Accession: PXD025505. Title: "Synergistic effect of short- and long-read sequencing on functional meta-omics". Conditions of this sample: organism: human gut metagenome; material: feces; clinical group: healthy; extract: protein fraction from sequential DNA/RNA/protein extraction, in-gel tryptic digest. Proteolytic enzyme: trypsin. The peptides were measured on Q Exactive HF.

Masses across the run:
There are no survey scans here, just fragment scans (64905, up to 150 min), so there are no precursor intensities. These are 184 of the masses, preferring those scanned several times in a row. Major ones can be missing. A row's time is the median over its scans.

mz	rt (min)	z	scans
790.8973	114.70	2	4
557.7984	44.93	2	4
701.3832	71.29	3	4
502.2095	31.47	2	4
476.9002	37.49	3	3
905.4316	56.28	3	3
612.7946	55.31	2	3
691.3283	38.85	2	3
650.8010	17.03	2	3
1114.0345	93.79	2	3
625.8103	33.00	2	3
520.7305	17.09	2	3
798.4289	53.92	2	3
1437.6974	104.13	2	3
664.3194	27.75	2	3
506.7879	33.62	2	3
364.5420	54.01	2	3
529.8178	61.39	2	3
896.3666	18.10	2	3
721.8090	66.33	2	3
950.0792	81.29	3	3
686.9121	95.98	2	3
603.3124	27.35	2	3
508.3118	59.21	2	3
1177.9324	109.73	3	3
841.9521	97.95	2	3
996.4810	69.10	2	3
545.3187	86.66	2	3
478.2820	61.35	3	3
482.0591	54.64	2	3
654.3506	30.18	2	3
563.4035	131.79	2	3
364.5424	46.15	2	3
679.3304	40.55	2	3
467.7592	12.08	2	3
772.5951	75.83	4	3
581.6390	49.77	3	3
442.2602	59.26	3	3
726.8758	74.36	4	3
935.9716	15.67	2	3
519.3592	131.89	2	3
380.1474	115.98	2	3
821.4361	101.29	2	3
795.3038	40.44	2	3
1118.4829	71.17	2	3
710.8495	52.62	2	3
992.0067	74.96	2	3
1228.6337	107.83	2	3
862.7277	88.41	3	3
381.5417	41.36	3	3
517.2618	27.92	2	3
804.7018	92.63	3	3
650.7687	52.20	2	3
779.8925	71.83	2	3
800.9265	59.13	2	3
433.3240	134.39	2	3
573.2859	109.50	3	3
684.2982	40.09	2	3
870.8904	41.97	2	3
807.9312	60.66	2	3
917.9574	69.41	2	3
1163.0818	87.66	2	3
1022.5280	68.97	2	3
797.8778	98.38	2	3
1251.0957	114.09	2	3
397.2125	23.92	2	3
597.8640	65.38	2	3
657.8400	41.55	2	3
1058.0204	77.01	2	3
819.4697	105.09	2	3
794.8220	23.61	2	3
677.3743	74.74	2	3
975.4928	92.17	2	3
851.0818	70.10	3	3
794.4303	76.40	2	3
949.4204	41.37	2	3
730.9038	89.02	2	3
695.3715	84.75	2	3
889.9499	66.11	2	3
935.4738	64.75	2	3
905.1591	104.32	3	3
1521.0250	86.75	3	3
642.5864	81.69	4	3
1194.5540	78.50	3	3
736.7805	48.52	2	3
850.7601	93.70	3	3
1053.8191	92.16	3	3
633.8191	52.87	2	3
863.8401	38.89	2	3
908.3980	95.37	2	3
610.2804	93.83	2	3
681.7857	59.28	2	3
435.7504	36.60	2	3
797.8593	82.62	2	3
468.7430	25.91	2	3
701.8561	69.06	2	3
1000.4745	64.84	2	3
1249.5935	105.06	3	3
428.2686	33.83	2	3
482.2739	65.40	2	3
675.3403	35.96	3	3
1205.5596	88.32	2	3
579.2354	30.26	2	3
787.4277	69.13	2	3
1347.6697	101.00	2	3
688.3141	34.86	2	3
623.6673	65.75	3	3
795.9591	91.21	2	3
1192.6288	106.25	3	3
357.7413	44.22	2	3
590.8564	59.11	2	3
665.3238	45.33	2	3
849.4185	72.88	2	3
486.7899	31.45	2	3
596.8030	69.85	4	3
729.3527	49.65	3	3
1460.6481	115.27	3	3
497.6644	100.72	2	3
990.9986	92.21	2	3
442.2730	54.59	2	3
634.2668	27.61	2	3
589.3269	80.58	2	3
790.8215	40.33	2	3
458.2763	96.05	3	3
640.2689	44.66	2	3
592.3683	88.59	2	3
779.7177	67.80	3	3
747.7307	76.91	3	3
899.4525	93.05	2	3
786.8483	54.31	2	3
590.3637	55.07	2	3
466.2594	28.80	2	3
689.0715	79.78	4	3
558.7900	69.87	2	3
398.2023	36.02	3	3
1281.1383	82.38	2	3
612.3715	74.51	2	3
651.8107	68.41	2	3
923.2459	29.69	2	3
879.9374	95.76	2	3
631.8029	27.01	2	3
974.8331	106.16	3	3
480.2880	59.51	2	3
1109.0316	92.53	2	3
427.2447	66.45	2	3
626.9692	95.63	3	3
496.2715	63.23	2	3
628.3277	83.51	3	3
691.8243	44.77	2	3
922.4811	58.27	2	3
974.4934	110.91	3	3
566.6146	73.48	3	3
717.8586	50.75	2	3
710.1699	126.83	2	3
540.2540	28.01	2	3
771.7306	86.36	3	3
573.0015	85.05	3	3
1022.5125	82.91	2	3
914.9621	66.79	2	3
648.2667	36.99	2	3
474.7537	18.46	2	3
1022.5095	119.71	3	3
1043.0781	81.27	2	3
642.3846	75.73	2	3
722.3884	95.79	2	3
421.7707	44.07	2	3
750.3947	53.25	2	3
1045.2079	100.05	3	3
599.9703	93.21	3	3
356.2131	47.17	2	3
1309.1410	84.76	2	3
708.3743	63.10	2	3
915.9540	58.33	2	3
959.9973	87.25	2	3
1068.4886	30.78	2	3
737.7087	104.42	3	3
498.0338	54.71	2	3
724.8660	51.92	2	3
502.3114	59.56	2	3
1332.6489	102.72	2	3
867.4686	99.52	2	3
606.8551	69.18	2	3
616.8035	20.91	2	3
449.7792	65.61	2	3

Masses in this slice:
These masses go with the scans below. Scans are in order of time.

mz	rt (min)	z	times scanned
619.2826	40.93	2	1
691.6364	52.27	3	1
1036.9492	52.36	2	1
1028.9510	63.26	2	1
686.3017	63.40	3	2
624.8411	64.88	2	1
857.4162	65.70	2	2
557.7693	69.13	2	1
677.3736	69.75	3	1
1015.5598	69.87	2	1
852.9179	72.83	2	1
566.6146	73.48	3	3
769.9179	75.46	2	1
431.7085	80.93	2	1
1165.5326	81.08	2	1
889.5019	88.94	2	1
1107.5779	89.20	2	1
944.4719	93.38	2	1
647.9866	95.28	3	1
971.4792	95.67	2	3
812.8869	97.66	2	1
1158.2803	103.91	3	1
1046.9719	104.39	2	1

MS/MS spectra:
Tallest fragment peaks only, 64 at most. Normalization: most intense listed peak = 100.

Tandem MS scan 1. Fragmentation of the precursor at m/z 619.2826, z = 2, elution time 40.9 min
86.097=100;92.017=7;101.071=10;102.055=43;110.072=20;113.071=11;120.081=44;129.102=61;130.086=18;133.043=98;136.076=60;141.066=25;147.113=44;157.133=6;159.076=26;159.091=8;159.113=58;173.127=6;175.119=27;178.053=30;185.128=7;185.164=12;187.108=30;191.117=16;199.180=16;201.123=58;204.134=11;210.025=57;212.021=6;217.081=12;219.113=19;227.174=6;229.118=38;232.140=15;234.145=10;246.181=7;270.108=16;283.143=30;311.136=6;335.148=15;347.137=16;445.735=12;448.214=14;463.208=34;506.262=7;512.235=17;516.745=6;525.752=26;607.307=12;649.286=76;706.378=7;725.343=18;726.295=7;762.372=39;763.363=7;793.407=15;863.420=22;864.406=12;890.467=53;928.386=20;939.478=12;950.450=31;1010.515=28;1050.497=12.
Candidate: GTESTLWQC[Carbamidomethyl]R
Reliability: 99%
Other candidates: none in contention
Annotated peaks: 86.097 [imm. L/I] | 101.071 [imm. Q] | 102.055 [imm. E] | 133.043 [imm. C(cam)] | 141.066 [b2-H2O] | 159.076 [b2] | 159.091 [imm. W] | 175.119 [y1] | 270.108 [b3-H2O] | 335.148 [y2] | 463.208 [y3] | 649.286 [y4] | 762.372 [y5] | 863.420 [y6] | 950.450 [y7]

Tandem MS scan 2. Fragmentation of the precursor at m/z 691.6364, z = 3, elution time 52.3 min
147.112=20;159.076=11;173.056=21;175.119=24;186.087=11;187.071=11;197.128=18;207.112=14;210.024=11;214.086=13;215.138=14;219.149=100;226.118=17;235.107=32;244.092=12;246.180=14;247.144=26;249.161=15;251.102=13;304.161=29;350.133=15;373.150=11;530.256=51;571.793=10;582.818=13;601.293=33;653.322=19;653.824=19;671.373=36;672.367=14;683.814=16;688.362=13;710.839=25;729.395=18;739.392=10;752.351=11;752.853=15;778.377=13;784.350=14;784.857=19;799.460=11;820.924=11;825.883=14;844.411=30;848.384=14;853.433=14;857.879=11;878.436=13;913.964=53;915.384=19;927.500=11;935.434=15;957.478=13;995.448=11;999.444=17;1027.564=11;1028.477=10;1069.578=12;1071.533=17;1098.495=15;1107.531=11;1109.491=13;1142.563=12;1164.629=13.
Candidate: GDADFM[Oxidation]DYANIDKAPEER
Reliability: 99%
Other candidates: none in contention
Annotated peaks: 173.056 [b2] | 175.119 [y1] | 244.092 [b3] | 304.161 [y2] | 350.133 [int(DYA)] | 530.256 [y4] | 571.793 [y10^2] | 601.293 [y5] | 653.322 [y11^2] | 653.824 [y11^2 iso1] | 710.839 [y12^2] | 729.395 [y6] | 752.351 [y13-CH4SO^2] | 752.853 [y13-CH4SO^2 iso1] | 784.350 [y13^2] | 784.857 [y13^2 iso1] | 844.411 [y7] | 857.879 [y14^2] | 999.444 [y17-H2O^2] | 1071.533 [y9] | 1142.563 [y10]

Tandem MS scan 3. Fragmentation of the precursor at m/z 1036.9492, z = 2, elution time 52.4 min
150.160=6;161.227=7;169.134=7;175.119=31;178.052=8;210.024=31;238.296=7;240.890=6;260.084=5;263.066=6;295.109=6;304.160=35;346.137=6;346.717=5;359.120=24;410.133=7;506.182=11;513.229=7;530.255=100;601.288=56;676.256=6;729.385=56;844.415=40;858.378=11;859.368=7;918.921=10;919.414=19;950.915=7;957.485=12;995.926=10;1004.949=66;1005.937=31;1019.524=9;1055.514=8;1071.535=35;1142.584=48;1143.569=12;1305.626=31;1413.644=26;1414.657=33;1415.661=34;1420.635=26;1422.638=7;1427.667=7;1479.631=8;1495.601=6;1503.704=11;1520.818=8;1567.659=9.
The same neutral mass as scan 2, at another charge and at about the same time. Recurring here: that scan's y1, y2, y4, y5, y6, y7, y9 and y10.
Candidate: GDADFM[Oxidation]DYANIDKAPEER
Reliability: 99%
Other candidates: none in contention
Annotated peaks: 175.119 [y1] | 263.066 [int(M[Oxidation]D)] | 295.109 [int(FM[Oxidation])] | 304.160 [y2] | 359.120 [b4] | 410.133 [int(DFM[Oxidation])] | 506.182 [b5] | 513.229 [y4-NH3] | 530.255 [y4] | 601.288 [y5] | 729.385 [y6] | 844.415 [y7] | 918.921 [y16-CH4SO^2] | 950.915 [y16^2] | 957.485 [y8] | 1004.949 [precursor-CH4SO^2] | 1071.535 [y9] | 1142.584 [y10] | 1305.626 [y11] | 1420.635 [y12] | 1479.631 [b14-CH4SO] | 1503.704 [y13-CH4SO]

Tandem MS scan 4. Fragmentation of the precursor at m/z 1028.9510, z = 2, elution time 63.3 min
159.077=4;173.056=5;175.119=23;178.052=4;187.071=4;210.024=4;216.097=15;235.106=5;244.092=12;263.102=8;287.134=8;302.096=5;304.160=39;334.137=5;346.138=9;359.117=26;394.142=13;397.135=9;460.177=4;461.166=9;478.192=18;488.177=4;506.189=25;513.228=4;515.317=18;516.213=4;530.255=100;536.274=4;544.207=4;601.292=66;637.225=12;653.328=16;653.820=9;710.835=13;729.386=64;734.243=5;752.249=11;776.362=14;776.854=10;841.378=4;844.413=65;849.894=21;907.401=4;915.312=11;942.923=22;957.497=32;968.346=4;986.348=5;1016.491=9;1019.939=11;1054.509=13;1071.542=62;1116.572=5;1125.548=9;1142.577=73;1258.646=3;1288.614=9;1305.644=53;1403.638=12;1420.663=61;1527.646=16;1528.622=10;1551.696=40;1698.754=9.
Compared with scan 3, this peptide measures about 16.00 Da lighter. Shared peaks include that scan's y5, y6, y7, y8, y9, y10, y11 and y12. Shifted by that mass, divided by the ion's charge: scan 3's y16^2 to 942.923.
Candidate: GDADFMDYANIDKAPEER
Reliability: 99%
Other candidates: none in contention
Annotated peaks: 159.077 [int(DA-CO)] | 173.056 [b2] | 175.119 [y1] | 187.071 [int(DA)] | 216.097 [a3] | 235.106 [int(YA)] | 244.092 [b3] | 263.102 [int(DF)] | 287.134 [y2-NH3] | 302.096 [int(DAD)] | 304.160 [y2] | 334.137 [int(ADF)] | 359.117 [b4] | 394.142 [int(DFM)] | 478.192 [a5] | 488.177 [b5-H2O] | 506.189 [b5] | 513.228 [y4-NH3] | 530.255 [y4] | 536.274 [y9^2] | 601.292 [y5] | 637.225 [b6] | 653.328 [y11^2] | 710.835 [y12^2] | 729.386 [y6] | 734.243 [b7-H2O] | 752.249 [b7] | 776.362 [y13^2] | 841.378 [y14-NH3^2] | 844.413 [y7] | 849.894 [y14^2] | 907.401 [y15^2] | 915.312 [b8] | 942.923 [y16^2] | 957.497 [y8] | 968.346 [b9-H2O] | 986.348 [b9] | 1019.939 [precursor-H2O^2] | 1054.509 [y9-NH3] | 1071.542 [y9] | 1125.548 [y10-NH3] | 1142.577 [y10] | 1288.614 [y11-NH3] | 1305.644 [y11] | 1403.638 [y12-NH3] | 1420.663 [y12] | 1527.646 [b14] | 1551.696 [y13] | 1698.754 [y14]

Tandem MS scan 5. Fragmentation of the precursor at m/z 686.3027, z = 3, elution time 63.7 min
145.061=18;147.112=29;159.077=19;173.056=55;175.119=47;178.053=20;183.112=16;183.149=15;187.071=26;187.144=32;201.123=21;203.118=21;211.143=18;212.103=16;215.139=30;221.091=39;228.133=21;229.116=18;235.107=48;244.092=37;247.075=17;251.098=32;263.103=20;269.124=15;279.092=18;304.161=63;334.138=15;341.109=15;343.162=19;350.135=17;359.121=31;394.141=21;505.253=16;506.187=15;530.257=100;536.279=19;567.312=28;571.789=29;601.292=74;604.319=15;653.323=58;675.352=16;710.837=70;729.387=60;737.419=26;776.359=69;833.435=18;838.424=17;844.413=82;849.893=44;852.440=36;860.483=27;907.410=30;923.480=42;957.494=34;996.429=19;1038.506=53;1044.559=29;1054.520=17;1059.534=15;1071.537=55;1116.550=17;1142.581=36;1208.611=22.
The same neutral mass as scan 4, in a different charge state and at about the same time. The peaks in common include scan 4's y9, y9^2, y10, y11^2, y12^2, y13^2, y14^2 and y15^2.
Candidate: GDADFMDYANIDKAPEER
Reliability: 99%
Other candidates: none in contention
Annotated peaks: 145.061 [a2] | 159.077 [int(DA-CO)] | 173.056 [b2] | 175.119 [y1] | 187.071 [int(DA)] | 201.123 [int(ID-CO)] | 228.133 [int(NI)] | 229.116 [int(ID)] | 235.107 [int(YA)] | 244.092 [b3] | 247.075 [int(MD)] | 263.103 [int(DF)] | 304.161 [y2] | 334.138 [int(ADF)] | 341.109 [b4-H2O] | 343.162 [int(NID)] | 350.135 [int(DYA)] | 359.121 [b4] | 394.141 [int(DFM)] | 506.187 [b5] | 530.257 [y4] | 536.279 [y9^2] | 571.789 [y10^2] | 601.292 [y5] | 653.323 [y11^2] | 710.837 [y12^2] | 729.387 [y6] | 776.359 [y13^2] | 844.413 [y7] | 849.893 [y14^2] | 907.410 [y15^2] | 957.494 [y8] | 1054.520 [y9-NH3] | 1071.537 [y9] | 1142.581 [y10]

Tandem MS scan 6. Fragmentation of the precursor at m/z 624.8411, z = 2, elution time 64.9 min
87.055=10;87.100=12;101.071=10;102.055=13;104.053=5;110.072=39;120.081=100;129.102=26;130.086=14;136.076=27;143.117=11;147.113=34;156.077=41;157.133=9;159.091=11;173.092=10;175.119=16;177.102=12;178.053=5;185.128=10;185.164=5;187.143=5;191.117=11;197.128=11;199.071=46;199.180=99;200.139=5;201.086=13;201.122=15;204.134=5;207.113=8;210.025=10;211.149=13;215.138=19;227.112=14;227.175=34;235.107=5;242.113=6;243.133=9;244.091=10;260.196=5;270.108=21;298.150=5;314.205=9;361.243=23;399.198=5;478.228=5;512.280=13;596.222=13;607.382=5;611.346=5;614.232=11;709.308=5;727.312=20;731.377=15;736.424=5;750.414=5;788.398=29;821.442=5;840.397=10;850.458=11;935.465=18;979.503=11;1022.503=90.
Candidate: IISFGPRPTNF
Reliability: 99%
Other candidates: none in contention
Annotated peaks: 87.055 [imm. N] | 120.081 [imm. F] | 199.180 [a2] | 227.175 [b2] | 314.205 [b3] | 478.228 [y4] | 731.377 [y6] | 788.398 [y7] | 935.465 [y8] | 1022.503 [y9]

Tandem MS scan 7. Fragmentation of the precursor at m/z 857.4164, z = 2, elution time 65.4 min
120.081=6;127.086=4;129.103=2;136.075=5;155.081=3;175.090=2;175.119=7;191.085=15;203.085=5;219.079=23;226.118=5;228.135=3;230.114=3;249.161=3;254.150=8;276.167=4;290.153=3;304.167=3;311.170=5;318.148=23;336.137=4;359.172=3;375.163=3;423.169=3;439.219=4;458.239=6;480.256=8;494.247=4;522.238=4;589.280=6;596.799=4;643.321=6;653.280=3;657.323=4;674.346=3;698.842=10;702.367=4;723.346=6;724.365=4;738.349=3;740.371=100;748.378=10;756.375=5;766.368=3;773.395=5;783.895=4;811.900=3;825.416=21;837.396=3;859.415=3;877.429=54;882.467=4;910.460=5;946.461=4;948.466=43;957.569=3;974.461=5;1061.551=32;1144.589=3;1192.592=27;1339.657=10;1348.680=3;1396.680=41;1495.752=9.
Candidate: M[Oxidation]AVGFMLAHPYGFTR
Reliability: 99%
Other candidates: none in contention
Annotated peaks: 120.081 [imm. F] | 136.075 [imm. Y] | 155.081 [b2-CH4SO] | 175.119 [y1] | 191.085 [a2] | 219.079 [b2] | 228.135 [int(AVG)] | 254.150 [b3-CH4SO] | 276.167 [y2] | 290.153 [a3] | 304.167 [int(VGF)] | 311.170 [b4-CH4SO] | 318.148 [b3] | 336.137 [int(GFM)] | 439.219 [y7^2] | 458.239 [b5-CH4SO] | 480.256 [y4] | 522.238 [b5] | 589.280 [b6-CH4SO] | 596.799 [y10^2] | 643.321 [y5] | 653.280 [b6] | 698.842 [y12^2] | 702.367 [b7-CH4SO] | 723.346 [y6-NH3] | 740.371 [y6] | 748.378 [y13^2] | 766.368 [b7] | 773.395 [b8-CH4SO] | 783.895 [y14^2] | 825.416 [precursor-CH4SO^2] | 837.396 [b8] | 859.415 [y7-H2O] | 877.429 [y7] | 910.460 [b9-CH4SO] | 946.461 [a9] | 948.466 [y8] | 974.461 [b9] | 1061.551 [y9] | 1192.592 [y10] | 1339.657 [y11] | 1396.680 [y12] | 1495.752 [y13]

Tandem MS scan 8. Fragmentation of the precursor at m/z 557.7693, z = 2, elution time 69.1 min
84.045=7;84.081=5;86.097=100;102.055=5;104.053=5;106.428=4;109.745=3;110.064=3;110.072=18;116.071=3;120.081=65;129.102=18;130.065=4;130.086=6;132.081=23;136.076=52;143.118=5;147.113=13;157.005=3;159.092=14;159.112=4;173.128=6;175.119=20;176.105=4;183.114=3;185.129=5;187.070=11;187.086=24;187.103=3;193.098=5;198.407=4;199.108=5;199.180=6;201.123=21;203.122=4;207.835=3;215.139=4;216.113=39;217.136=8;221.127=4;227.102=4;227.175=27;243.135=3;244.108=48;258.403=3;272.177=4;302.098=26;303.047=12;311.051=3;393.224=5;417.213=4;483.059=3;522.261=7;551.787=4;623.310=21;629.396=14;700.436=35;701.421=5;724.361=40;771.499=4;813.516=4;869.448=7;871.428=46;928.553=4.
Candidate: GWFTTEFAR
Reliability: 99%
Other candidates: none in contention
Annotated peaks: 84.045 [imm. E-H2O] | 102.055 [imm. E] | 120.081 [imm. F] | 159.092 [imm. W] | 175.119 [y1] | 216.113 [a2] | 244.108 [b2] | 393.224 [y3] | 522.261 [y4] | 623.310 [y5] | 724.361 [y6] | 871.428 [y7]

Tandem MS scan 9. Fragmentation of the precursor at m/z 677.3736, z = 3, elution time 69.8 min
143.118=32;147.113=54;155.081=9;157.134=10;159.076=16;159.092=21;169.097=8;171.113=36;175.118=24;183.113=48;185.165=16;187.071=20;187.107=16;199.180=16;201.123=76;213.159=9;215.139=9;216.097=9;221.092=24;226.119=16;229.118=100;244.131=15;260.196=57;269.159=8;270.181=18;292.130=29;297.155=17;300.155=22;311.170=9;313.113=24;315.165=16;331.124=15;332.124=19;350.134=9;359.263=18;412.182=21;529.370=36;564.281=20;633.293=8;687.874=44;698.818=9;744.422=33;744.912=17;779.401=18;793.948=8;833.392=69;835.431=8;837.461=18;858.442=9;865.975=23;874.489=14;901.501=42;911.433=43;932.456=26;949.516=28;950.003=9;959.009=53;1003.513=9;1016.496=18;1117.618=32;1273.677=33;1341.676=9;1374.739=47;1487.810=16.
Candidate: IDAGSVITGVDKTEDGIVIK
Reliability: 99%
Other candidates: none in contention
Annotated peaks: 143.118 [int(GI-CO)] | 147.113 [y1] | 159.076 [int(TG)] | 169.097 [int(SV-H2O)] | 171.113 [int(GI)] | 185.165 [int(VI-CO)] | 187.071 [int(DA)] | 187.107 [int(SV)] | 201.123 [a2] | 213.159 [int(VI)] | 215.139 [int(IT)] | 216.097 [int(AGS)] | 229.118 [b2] | 244.131 [int(DK)] | 260.196 [y2] | 270.181 [int(GIV)] | 300.155 [b3] | 315.165 [int(AGSV)] | 331.124 [int(DAGS)] | 359.263 [y3] | 529.370 [y5] | 687.874 [y13^2] | 744.422 [y14^2] | 793.948 [y15^2] | 837.461 [y16^2] | 865.975 [y17^2] | 874.489 [y8] | 901.501 [y18^2] | 950.003 [y19-H2O^2] | 959.009 [y19^2] | 1117.618 [y10] | 1273.677 [y12] | 1374.739 [y13] | 1487.810 [y14]

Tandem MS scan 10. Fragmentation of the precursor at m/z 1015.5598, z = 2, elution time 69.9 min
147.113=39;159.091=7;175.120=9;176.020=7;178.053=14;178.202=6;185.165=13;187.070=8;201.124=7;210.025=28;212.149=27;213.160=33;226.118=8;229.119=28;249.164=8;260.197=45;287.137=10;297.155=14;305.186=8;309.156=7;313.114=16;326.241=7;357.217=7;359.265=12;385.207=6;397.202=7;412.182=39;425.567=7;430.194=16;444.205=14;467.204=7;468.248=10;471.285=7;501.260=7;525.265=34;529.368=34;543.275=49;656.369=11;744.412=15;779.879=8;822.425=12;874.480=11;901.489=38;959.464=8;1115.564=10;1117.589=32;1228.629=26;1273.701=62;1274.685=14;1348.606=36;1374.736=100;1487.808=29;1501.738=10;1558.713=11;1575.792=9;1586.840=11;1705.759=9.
The same neutral mass as scan 9, at another charge and at about the same time. The peaks in common include scan 9's y3, y5, y8, y12, y13, y14, y14^2 and y18^2.
Candidate: IDAGSVITGVDKTEDGIVIK
Reliability: 99%
Other candidates: none in contention
Annotated peaks: 147.113 [y1] | 185.165 [int(VI-CO)] | 187.070 [int(DA)] | 201.124 [a2] | 213.160 [int(VI)] | 229.119 [b2] | 260.197 [y2] | 326.241 [int(IVI)] | 359.265 [y3] | 385.207 [int(DGIV)] | 444.205 [b5] | 525.265 [b6-H2O] | 529.368 [y5] | 543.275 [b6] | 656.369 [b7] | 744.412 [y14^2] | 779.879 [b16^2] | 874.480 [y8] | 901.489 [y18^2] | 1117.589 [y10] | 1273.701 [y12] | 1374.736 [y13] | 1487.808 [y14] | 1501.738 [b15]

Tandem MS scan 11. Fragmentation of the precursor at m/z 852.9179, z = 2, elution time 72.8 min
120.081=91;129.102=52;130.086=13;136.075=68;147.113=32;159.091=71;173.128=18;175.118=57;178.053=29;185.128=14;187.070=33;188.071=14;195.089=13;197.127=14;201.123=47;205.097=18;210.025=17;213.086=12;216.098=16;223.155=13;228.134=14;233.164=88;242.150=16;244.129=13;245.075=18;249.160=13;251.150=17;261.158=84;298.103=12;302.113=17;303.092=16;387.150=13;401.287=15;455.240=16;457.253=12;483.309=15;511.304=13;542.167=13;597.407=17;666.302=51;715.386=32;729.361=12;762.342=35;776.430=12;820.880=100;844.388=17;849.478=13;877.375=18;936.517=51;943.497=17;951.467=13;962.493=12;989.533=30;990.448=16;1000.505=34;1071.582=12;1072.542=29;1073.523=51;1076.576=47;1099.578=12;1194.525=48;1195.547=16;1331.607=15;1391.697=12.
Candidate: FIIHGFIDKGEENW
Reliability: 99%
Other candidates: none in contention
Annotated peaks: 120.081 [imm. F] | 159.091 [imm. W] | 205.097 [y1] | 233.164 [a2] | 261.158 [b2] | 302.113 [y2-NH3] | 455.240 [int(IHGF)] | 483.309 [a4] | 511.304 [b4] | 666.302 [y11^2] | 715.386 [b6] | 762.342 [y6] | 877.375 [y7] | 943.497 [b8] | 990.448 [y8] | 1071.582 [b9] | 1194.525 [y10] | 1331.607 [y11]

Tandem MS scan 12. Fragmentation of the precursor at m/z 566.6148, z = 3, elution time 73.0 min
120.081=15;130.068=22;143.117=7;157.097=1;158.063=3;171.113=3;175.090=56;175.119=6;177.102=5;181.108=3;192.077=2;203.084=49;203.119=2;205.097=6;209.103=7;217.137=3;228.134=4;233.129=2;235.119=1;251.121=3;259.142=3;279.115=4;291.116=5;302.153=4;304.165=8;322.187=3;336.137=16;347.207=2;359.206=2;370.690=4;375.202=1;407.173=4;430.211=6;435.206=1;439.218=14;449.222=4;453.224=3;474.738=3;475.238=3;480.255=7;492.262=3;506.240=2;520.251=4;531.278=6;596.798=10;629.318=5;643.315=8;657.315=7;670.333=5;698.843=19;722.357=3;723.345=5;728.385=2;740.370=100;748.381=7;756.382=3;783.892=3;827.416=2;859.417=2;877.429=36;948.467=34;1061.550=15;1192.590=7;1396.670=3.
Compared with scan 7, the neutral mass is about 16.00 Da lighter. Recurring here: that scan's y8, y9, y10, y10^2, y12, y12^2, y13^2 and y14^2. Shifted by that mass: that scan's b2 to 203.084, b3 to 302.153, b5 to 506.240.
Candidate: MAVGFMLAHPYGFTR
Reliability: 99%
Other candidates: none in contention
Annotated peaks: 120.081 [imm. F] | 143.117 [int(AV-CO)] | 157.097 [int(VG)] | 171.113 [int(AV)] | 175.090 [a2] | 175.119 [y1] | 177.102 [int(GF-CO)] | 181.108 [int(AH-CO)] | 203.084 [b2] | 205.097 [int(GF)] | 209.103 [int(AH)] | 228.134 [int(AVG)] | 235.119 [int(HP)] | 251.121 [int(FM-CO)] | 259.142 [y2-NH3] | 279.115 [int(FM)] | 302.153 [b3] | 304.165 [int(VGF)] | 322.187 [int(LAH)] | 336.137 [int(GFM)] | 370.690 [y6^2] | 375.202 [int(AVGF)] | 430.211 [y7-H2O^2] | 435.206 [int(VGFM)] | 439.218 [y7^2] | 449.222 [int(GFML)] | 453.224 [int(MLAH)] | 474.738 [y8^2] | 475.238 [y8^2 iso1] | 480.255 [y4] | 506.240 [b5] | 531.278 [y9^2] | 596.798 [y10^2] | 643.315 [y5] | 670.333 [y11^2] | 698.843 [y12^2] | 722.357 [y6-H2O] | 723.345 [y6-NH3] | 740.370 [y6] | 748.381 [y13^2] | 783.892 [y14^2] | 859.417 [y7-H2O] | 877.429 [y7] | 948.467 [y8] | 1061.550 [y9] | 1192.590 [y10] | 1396.670 [y12]

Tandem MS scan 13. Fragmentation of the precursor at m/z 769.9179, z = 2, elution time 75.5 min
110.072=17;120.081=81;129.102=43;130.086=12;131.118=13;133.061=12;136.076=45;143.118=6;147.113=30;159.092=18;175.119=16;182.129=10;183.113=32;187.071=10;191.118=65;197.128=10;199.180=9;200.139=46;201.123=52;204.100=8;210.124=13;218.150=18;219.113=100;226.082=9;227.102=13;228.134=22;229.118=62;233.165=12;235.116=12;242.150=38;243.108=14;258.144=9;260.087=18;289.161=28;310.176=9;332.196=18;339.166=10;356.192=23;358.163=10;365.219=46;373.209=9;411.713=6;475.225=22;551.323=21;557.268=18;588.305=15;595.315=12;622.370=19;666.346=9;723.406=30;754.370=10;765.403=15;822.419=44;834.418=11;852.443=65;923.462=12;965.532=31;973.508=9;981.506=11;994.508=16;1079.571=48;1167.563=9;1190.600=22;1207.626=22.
Candidate: AFIQNIETASVFAK
Reliability: 99%
Other candidates: none in contention
Annotated peaks: 120.081 [imm. F] | 129.102 [y1-H2O] | 130.086 [y1-NH3] | 147.113 [y1] | 191.118 [a2] | 200.139 [y2-H2O] | 201.123 [y2-NH3] | 218.150 [y2] | 219.113 [b2] | 228.134 [int(NI)] | 242.150 [int(IQ)] | 243.108 [int(QN)] | 258.144 [int(ASV)] | 332.196 [b3] | 356.192 [int(IQN)] | 365.219 [y3] | 551.323 [y5] | 557.268 [b5-NH3] | 595.315 [y11-H2O^2] | 723.406 [y7] | 852.443 [y8] | 965.532 [y9] | 1079.571 [y10] | 1190.600 [y11-NH3] | 1207.626 [y11]

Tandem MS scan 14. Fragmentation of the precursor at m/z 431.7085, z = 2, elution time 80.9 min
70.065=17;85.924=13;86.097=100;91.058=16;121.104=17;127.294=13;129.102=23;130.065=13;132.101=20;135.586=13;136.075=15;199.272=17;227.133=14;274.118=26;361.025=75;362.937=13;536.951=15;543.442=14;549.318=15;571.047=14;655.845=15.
Candidate: KEMNNNL
Reliability: 60%
Other candidates: something else, 40%
Annotated peaks: 86.097 [imm. L/I] | 132.101 [y1]

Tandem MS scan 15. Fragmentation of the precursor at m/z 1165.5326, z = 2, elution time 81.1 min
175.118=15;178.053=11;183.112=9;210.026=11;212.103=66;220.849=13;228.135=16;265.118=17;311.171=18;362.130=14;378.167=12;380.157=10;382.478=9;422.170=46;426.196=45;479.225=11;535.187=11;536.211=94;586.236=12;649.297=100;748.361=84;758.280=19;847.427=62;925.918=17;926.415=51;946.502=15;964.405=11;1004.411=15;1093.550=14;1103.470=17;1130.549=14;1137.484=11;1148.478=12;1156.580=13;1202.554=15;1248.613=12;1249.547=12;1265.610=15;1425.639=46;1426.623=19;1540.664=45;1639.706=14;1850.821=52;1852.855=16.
Candidate: VDYTPNVDC[Carbamidomethyl]GDFVVVINC[Carbamidomethyl]DK via the M+1 peak
Reliability: 99%
Other candidates: none in contention
Annotated peaks: 212.103 [int(PN)] | 228.135 [int(IN)] | 265.118 [int(YT)] | 311.171 [int(PNV)] | 378.167 [b3] | 422.170 [y3] | 426.196 [int(PNVD)] | 536.211 [y4] | 649.297 [y5] | 748.361 [y6] | 847.427 [y7] | 925.918 [y16^2] | 926.415 [y16^2 iso1] | 946.502 [y8] | 1093.550 [y9] | 1265.610 [y11] | 1425.639 [y12] | 1540.664 [y13] | 1850.821 [y16]

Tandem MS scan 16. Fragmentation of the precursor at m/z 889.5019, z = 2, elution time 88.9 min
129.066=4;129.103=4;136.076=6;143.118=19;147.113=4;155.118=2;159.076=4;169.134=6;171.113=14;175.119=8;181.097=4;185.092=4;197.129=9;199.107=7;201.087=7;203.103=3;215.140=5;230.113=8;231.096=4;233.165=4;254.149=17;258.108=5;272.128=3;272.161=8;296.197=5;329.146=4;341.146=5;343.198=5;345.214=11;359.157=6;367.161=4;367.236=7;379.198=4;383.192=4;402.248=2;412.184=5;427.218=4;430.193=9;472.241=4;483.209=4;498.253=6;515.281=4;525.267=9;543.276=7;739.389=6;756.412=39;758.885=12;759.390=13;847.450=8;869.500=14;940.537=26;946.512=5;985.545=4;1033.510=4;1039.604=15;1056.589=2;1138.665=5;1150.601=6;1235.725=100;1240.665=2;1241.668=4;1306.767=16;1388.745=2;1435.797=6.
Candidate: LTGAEAPVVALPAWLNR
Reliability: 99%
Other candidates: none in contention
Annotated peaks: 129.066 [int(GA)] | 143.118 [int(VA-CO)] | 159.076 [int(TG)] | 171.113 [int(VA)] | 175.119 [y1] | 197.129 [b2-H2O] | 201.087 [int(AE)] | 215.140 [b2] | 230.113 [int(TGA)] | 254.149 [b3-H2O] | 258.108 [int(GAE)] | 272.161 [b3] | 296.197 [int(PVV)] | 329.146 [int(GAEA)] | 343.198 [b4] | 359.157 [int(TGAE)] | 367.236 [int(APVV)] | 402.248 [y3] | 472.241 [b5] | 515.281 [a6] | 525.267 [b6-H2O] | 543.276 [b6] | 756.412 [y6] | 869.500 [y7] | 940.537 [y8] | 1039.604 [y9] | 1138.665 [y10] | 1235.725 [y11] | 1306.767 [y12] | 1435.797 [y13]

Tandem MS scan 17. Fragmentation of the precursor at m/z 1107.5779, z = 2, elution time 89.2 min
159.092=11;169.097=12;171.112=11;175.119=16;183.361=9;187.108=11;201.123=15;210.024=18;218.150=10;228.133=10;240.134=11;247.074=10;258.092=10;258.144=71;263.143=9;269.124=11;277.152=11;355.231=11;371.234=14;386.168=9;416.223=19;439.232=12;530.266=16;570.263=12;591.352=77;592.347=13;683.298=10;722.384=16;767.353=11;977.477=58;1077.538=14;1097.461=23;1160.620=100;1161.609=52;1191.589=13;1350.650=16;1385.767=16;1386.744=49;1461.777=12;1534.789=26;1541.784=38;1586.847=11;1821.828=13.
Candidate: SGLIGEDPNGIPNNLMPYIAK via the M+1 peak
Reliability: 75%
Other candidates: SGLIGEDPN[Deamidated]GIPNNLMPYIAK, 10%; something else, 15%
Either deamidation, or the instrument picked a heavier isotope.
Annotated peaks under the best match: 201.123 [y2-NH3] | 218.150 [y2] | 240.134 [b3-H2O] | 258.144 [b3] | 269.124 [int(PNG)] | 371.234 [b4] | 439.232 [int(IPNN)] | 591.352 [y5] | 722.384 [y6] | 1160.620 [y10] | 1541.784 [y14]

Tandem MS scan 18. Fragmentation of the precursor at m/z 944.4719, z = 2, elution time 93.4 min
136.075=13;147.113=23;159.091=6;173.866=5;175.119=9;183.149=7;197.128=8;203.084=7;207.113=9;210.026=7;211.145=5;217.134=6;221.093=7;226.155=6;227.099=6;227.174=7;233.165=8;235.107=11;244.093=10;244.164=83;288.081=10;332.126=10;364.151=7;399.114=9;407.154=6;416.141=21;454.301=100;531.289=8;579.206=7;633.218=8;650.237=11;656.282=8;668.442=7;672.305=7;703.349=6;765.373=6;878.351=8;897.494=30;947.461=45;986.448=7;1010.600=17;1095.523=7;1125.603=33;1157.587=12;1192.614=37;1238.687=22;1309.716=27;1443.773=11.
Candidate: N[Deamidated]GDQYAIDLGGDTIPLPK
Reliability: 90%
Other candidates: none in contention
Annotated peaks: 136.075 [imm. Y] | 147.113 [y1] | 183.149 [int(IP-CO)] | 207.113 [int(YA-CO)] | 211.145 [int(IP)] | 226.155 [y2-H2O] | 235.107 [int(YA)] | 244.093 [int(DQ)] | 244.164 [y2] | 288.081 [b3] | 399.114 [b4-NH3] | 407.154 [int(DQY)] | 416.141 [b4] | 454.301 [y4] | 579.206 [b5] | 633.218 [b6-NH3] | 650.237 [b6] | 668.442 [y6] | 878.351 [b8] | 897.494 [y9] | 1010.600 [y10] | 1125.603 [y11] | 1238.687 [y12] | 1309.716 [y13]

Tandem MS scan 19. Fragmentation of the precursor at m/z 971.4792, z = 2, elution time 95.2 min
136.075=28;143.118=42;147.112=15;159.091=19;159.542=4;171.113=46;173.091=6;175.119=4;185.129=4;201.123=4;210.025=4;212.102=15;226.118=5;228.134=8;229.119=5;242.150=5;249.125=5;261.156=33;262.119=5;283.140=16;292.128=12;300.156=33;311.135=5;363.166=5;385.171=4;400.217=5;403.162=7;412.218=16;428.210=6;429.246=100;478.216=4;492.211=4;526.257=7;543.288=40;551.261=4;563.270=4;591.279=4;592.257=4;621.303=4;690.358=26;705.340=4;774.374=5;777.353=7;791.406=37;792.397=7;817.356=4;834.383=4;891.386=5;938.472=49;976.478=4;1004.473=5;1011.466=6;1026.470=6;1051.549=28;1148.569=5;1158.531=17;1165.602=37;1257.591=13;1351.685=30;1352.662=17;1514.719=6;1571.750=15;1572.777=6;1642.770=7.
Candidate: AVEAGYWNLFTFNPANK
Reliability: 99%
Other candidates: none in contention
Annotated peaks: 136.075 [imm. Y] | 143.118 [a2] | 147.112 [y1] | 159.091 [imm. W] | 171.113 [b2] | 201.123 [int(VE-CO)] | 212.102 [int(NP)] | 228.134 [int(NL)] | 229.119 [int(VE)] | 249.125 [int(FT)] | 261.156 [y2] | 262.119 [int(FN)] | 283.140 [int(NPA)] | 292.128 [int(AGY)] | 300.156 [b3] | 363.166 [int(TFN)] | 400.217 [a5] | 412.218 [y4-NH3] | 428.210 [b5] | 429.246 [y4] | 526.257 [y5-NH3] | 543.288 [y5] | 591.279 [b6] | 690.358 [y6] | 774.374 [y7-NH3] | 777.353 [b7] | 791.406 [y7] | 891.386 [b8] | 938.472 [y8] | 1004.473 [b9] | 1051.549 [y9] | 1148.569 [y10-NH3] | 1165.602 [y10] | 1351.685 [y11] | 1514.719 [y12] | 1571.750 [y13] | 1642.770 [y14]

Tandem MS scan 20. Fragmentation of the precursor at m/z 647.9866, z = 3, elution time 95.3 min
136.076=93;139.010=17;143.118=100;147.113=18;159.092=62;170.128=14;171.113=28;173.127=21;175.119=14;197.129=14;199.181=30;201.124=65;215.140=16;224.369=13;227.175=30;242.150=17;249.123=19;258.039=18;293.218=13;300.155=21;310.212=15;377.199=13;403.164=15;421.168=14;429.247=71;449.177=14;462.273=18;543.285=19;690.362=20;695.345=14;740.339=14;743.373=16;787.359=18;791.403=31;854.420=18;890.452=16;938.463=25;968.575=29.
Same neutral mass as scan 19, at another charge and at about the same time. Recurring here: scan 19's b2, b3, y1, y4, y5, y6, y7 and y8.
Candidate: AVEAGYWNLFTFNPANK
Reliability: 99%
Other candidates: none in contention
Annotated peaks: 136.076 [imm. Y] | 143.118 [a2] | 147.113 [y1] | 159.092 [imm. W] | 171.113 [b2] | 249.123 [int(FT)] | 300.155 [b3] | 421.168 [int(EAGY)] | 429.247 [y4] | 543.285 [y5] | 690.362 [y6] | 791.403 [y7] | 938.463 [y8]

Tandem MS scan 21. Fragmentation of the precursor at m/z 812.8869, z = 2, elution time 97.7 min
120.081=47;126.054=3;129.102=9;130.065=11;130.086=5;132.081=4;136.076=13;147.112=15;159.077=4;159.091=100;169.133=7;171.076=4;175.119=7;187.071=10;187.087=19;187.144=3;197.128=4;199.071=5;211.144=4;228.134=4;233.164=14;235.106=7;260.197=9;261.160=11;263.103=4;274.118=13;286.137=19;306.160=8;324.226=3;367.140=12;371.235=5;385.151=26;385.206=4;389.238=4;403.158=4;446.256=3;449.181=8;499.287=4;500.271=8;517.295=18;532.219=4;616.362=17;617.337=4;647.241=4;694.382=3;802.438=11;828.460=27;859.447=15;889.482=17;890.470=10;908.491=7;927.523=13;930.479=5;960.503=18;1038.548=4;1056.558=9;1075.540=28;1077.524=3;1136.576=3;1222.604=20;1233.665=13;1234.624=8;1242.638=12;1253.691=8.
Candidate: ESWFDASWVQELK
Reliability: 99%
Other candidates: none in contention
Annotated peaks: 120.081 [imm. F] | 129.102 [y1-H2O] | 130.086 [y1-NH3] | 147.112 [y1] | 159.077 [int(AS)] | 159.091 [imm. W] | 187.071 [int(DA)] | 199.071 [b2-H2O] | 228.134 [int(VQ)] | 235.106 [int(FD-CO)] | 260.197 [y2] | 263.103 [int(FD)] | 274.118 [int(SW)] | 385.151 [b3-H2O] | 389.238 [y3] | 403.158 [b3] | 449.181 [int(WFD)] | 499.287 [y4-H2O] | 500.271 [y4-NH3] | 517.295 [y4] | 532.219 [b4-H2O] | 616.362 [y5] | 647.241 [b5-H2O] | 802.438 [y6] | 889.482 [y7] | 960.503 [y8] | 1075.540 [y9] | 1222.604 [y10]

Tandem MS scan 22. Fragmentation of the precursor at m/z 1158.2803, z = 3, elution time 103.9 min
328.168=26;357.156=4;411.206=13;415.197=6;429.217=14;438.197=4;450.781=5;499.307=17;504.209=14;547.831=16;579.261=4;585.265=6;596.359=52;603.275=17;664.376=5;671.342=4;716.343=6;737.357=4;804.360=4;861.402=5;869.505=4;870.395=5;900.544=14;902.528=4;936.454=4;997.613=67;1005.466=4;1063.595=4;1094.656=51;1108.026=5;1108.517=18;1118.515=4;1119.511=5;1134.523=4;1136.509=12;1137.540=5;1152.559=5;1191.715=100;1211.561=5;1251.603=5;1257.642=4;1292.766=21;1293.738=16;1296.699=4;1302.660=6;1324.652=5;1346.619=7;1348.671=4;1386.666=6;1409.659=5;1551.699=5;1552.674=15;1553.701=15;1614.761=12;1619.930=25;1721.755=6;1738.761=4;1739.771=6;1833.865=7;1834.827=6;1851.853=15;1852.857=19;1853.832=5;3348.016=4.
Candidate: no reliable match

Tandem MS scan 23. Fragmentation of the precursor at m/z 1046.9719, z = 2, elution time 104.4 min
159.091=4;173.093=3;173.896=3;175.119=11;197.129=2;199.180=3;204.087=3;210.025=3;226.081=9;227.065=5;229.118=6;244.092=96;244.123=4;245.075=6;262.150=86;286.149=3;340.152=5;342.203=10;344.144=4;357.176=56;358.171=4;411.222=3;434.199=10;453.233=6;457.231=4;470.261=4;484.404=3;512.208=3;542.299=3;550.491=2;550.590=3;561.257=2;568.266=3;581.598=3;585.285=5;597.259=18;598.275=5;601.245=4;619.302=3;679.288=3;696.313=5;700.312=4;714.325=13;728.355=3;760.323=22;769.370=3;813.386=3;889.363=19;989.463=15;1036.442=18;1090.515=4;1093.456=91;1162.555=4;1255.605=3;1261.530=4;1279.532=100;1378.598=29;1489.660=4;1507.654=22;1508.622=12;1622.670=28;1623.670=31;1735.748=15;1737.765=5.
Candidate: DQLLDEVWGFEYYGDSR via the M+1 peak
Reliability: 99%
Other candidates: none in contention
Annotated peaks: 159.091 [imm. W] | 175.119 [y1] | 226.081 [b2-H2O] | 227.065 [b2-NH3] | 229.118 [int(LD)] | 244.092 [b2] | 245.075 [int(DE)] | 262.150 [y2] | 340.152 [b3-NH3] | 342.203 [int(LLD)] | 344.144 [int(DEV)] | 357.176 [b3] | 434.199 [y4] | 453.233 [b4-NH3] | 457.231 [int(LDEV)] | 470.261 [b4] | 568.266 [b5-NH3] | 585.285 [b5] | 597.259 [y5] | 696.313 [b6-H2O] | 714.325 [b6] | 760.323 [y6] | 813.386 [b7] | 889.363 [y7] | 1036.442 [y8] | 1093.456 [y9] | 1261.530 [y10-H2O] | 1279.532 [y10] | 1378.598 [y11] | 1507.654 [y12] | 1622.670 [y13] | 1623.670 [y13 iso1] | 1735.748 [y14]

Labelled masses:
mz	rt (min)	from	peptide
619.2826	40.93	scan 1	GTESTLWQC[Carbamidomethyl]R
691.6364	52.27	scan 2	GDADFM[Oxidation]DYANIDKAPEER
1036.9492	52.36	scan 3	GDADFM[Oxidation]DYANIDKAPEER
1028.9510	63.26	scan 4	GDADFMDYANIDKAPEER
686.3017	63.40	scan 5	GDADFMDYANIDKAPEER
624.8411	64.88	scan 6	IISFGPRPTNF
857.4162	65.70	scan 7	M[Oxidation]AVGFMLAHPYGFTR
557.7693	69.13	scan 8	GWFTTEFAR
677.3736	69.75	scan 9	IDAGSVITGVDKTEDGIVIK
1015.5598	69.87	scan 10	IDAGSVITGVDKTEDGIVIK
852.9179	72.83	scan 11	FIIHGFIDKGEENW
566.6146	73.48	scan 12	MAVGFMLAHPYGFTR
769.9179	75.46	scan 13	AFIQNIETASVFAK
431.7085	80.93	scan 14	KEMNNNL (uncertain)
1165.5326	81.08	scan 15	VDYTPNVDC[Carbamidomethyl]GDFVVVINC[Carbamidomethyl]DK via the M+1 peak
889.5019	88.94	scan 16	LTGAEAPVVALPAWLNR
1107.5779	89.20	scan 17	SGLIGEDPNGIPNNLMPYIAK via the M+1 peak (uncertain)
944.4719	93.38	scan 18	N[Deamidated]GDQYAIDLGGDTIPLPK
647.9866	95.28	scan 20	AVEAGYWNLFTFNPANK
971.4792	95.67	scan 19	AVEAGYWNLFTFNPANK
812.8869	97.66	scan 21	ESWFDASWVQELK
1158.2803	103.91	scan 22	not assigned
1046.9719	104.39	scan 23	DQLLDEVWGFEYYGDSR via the M+1 peak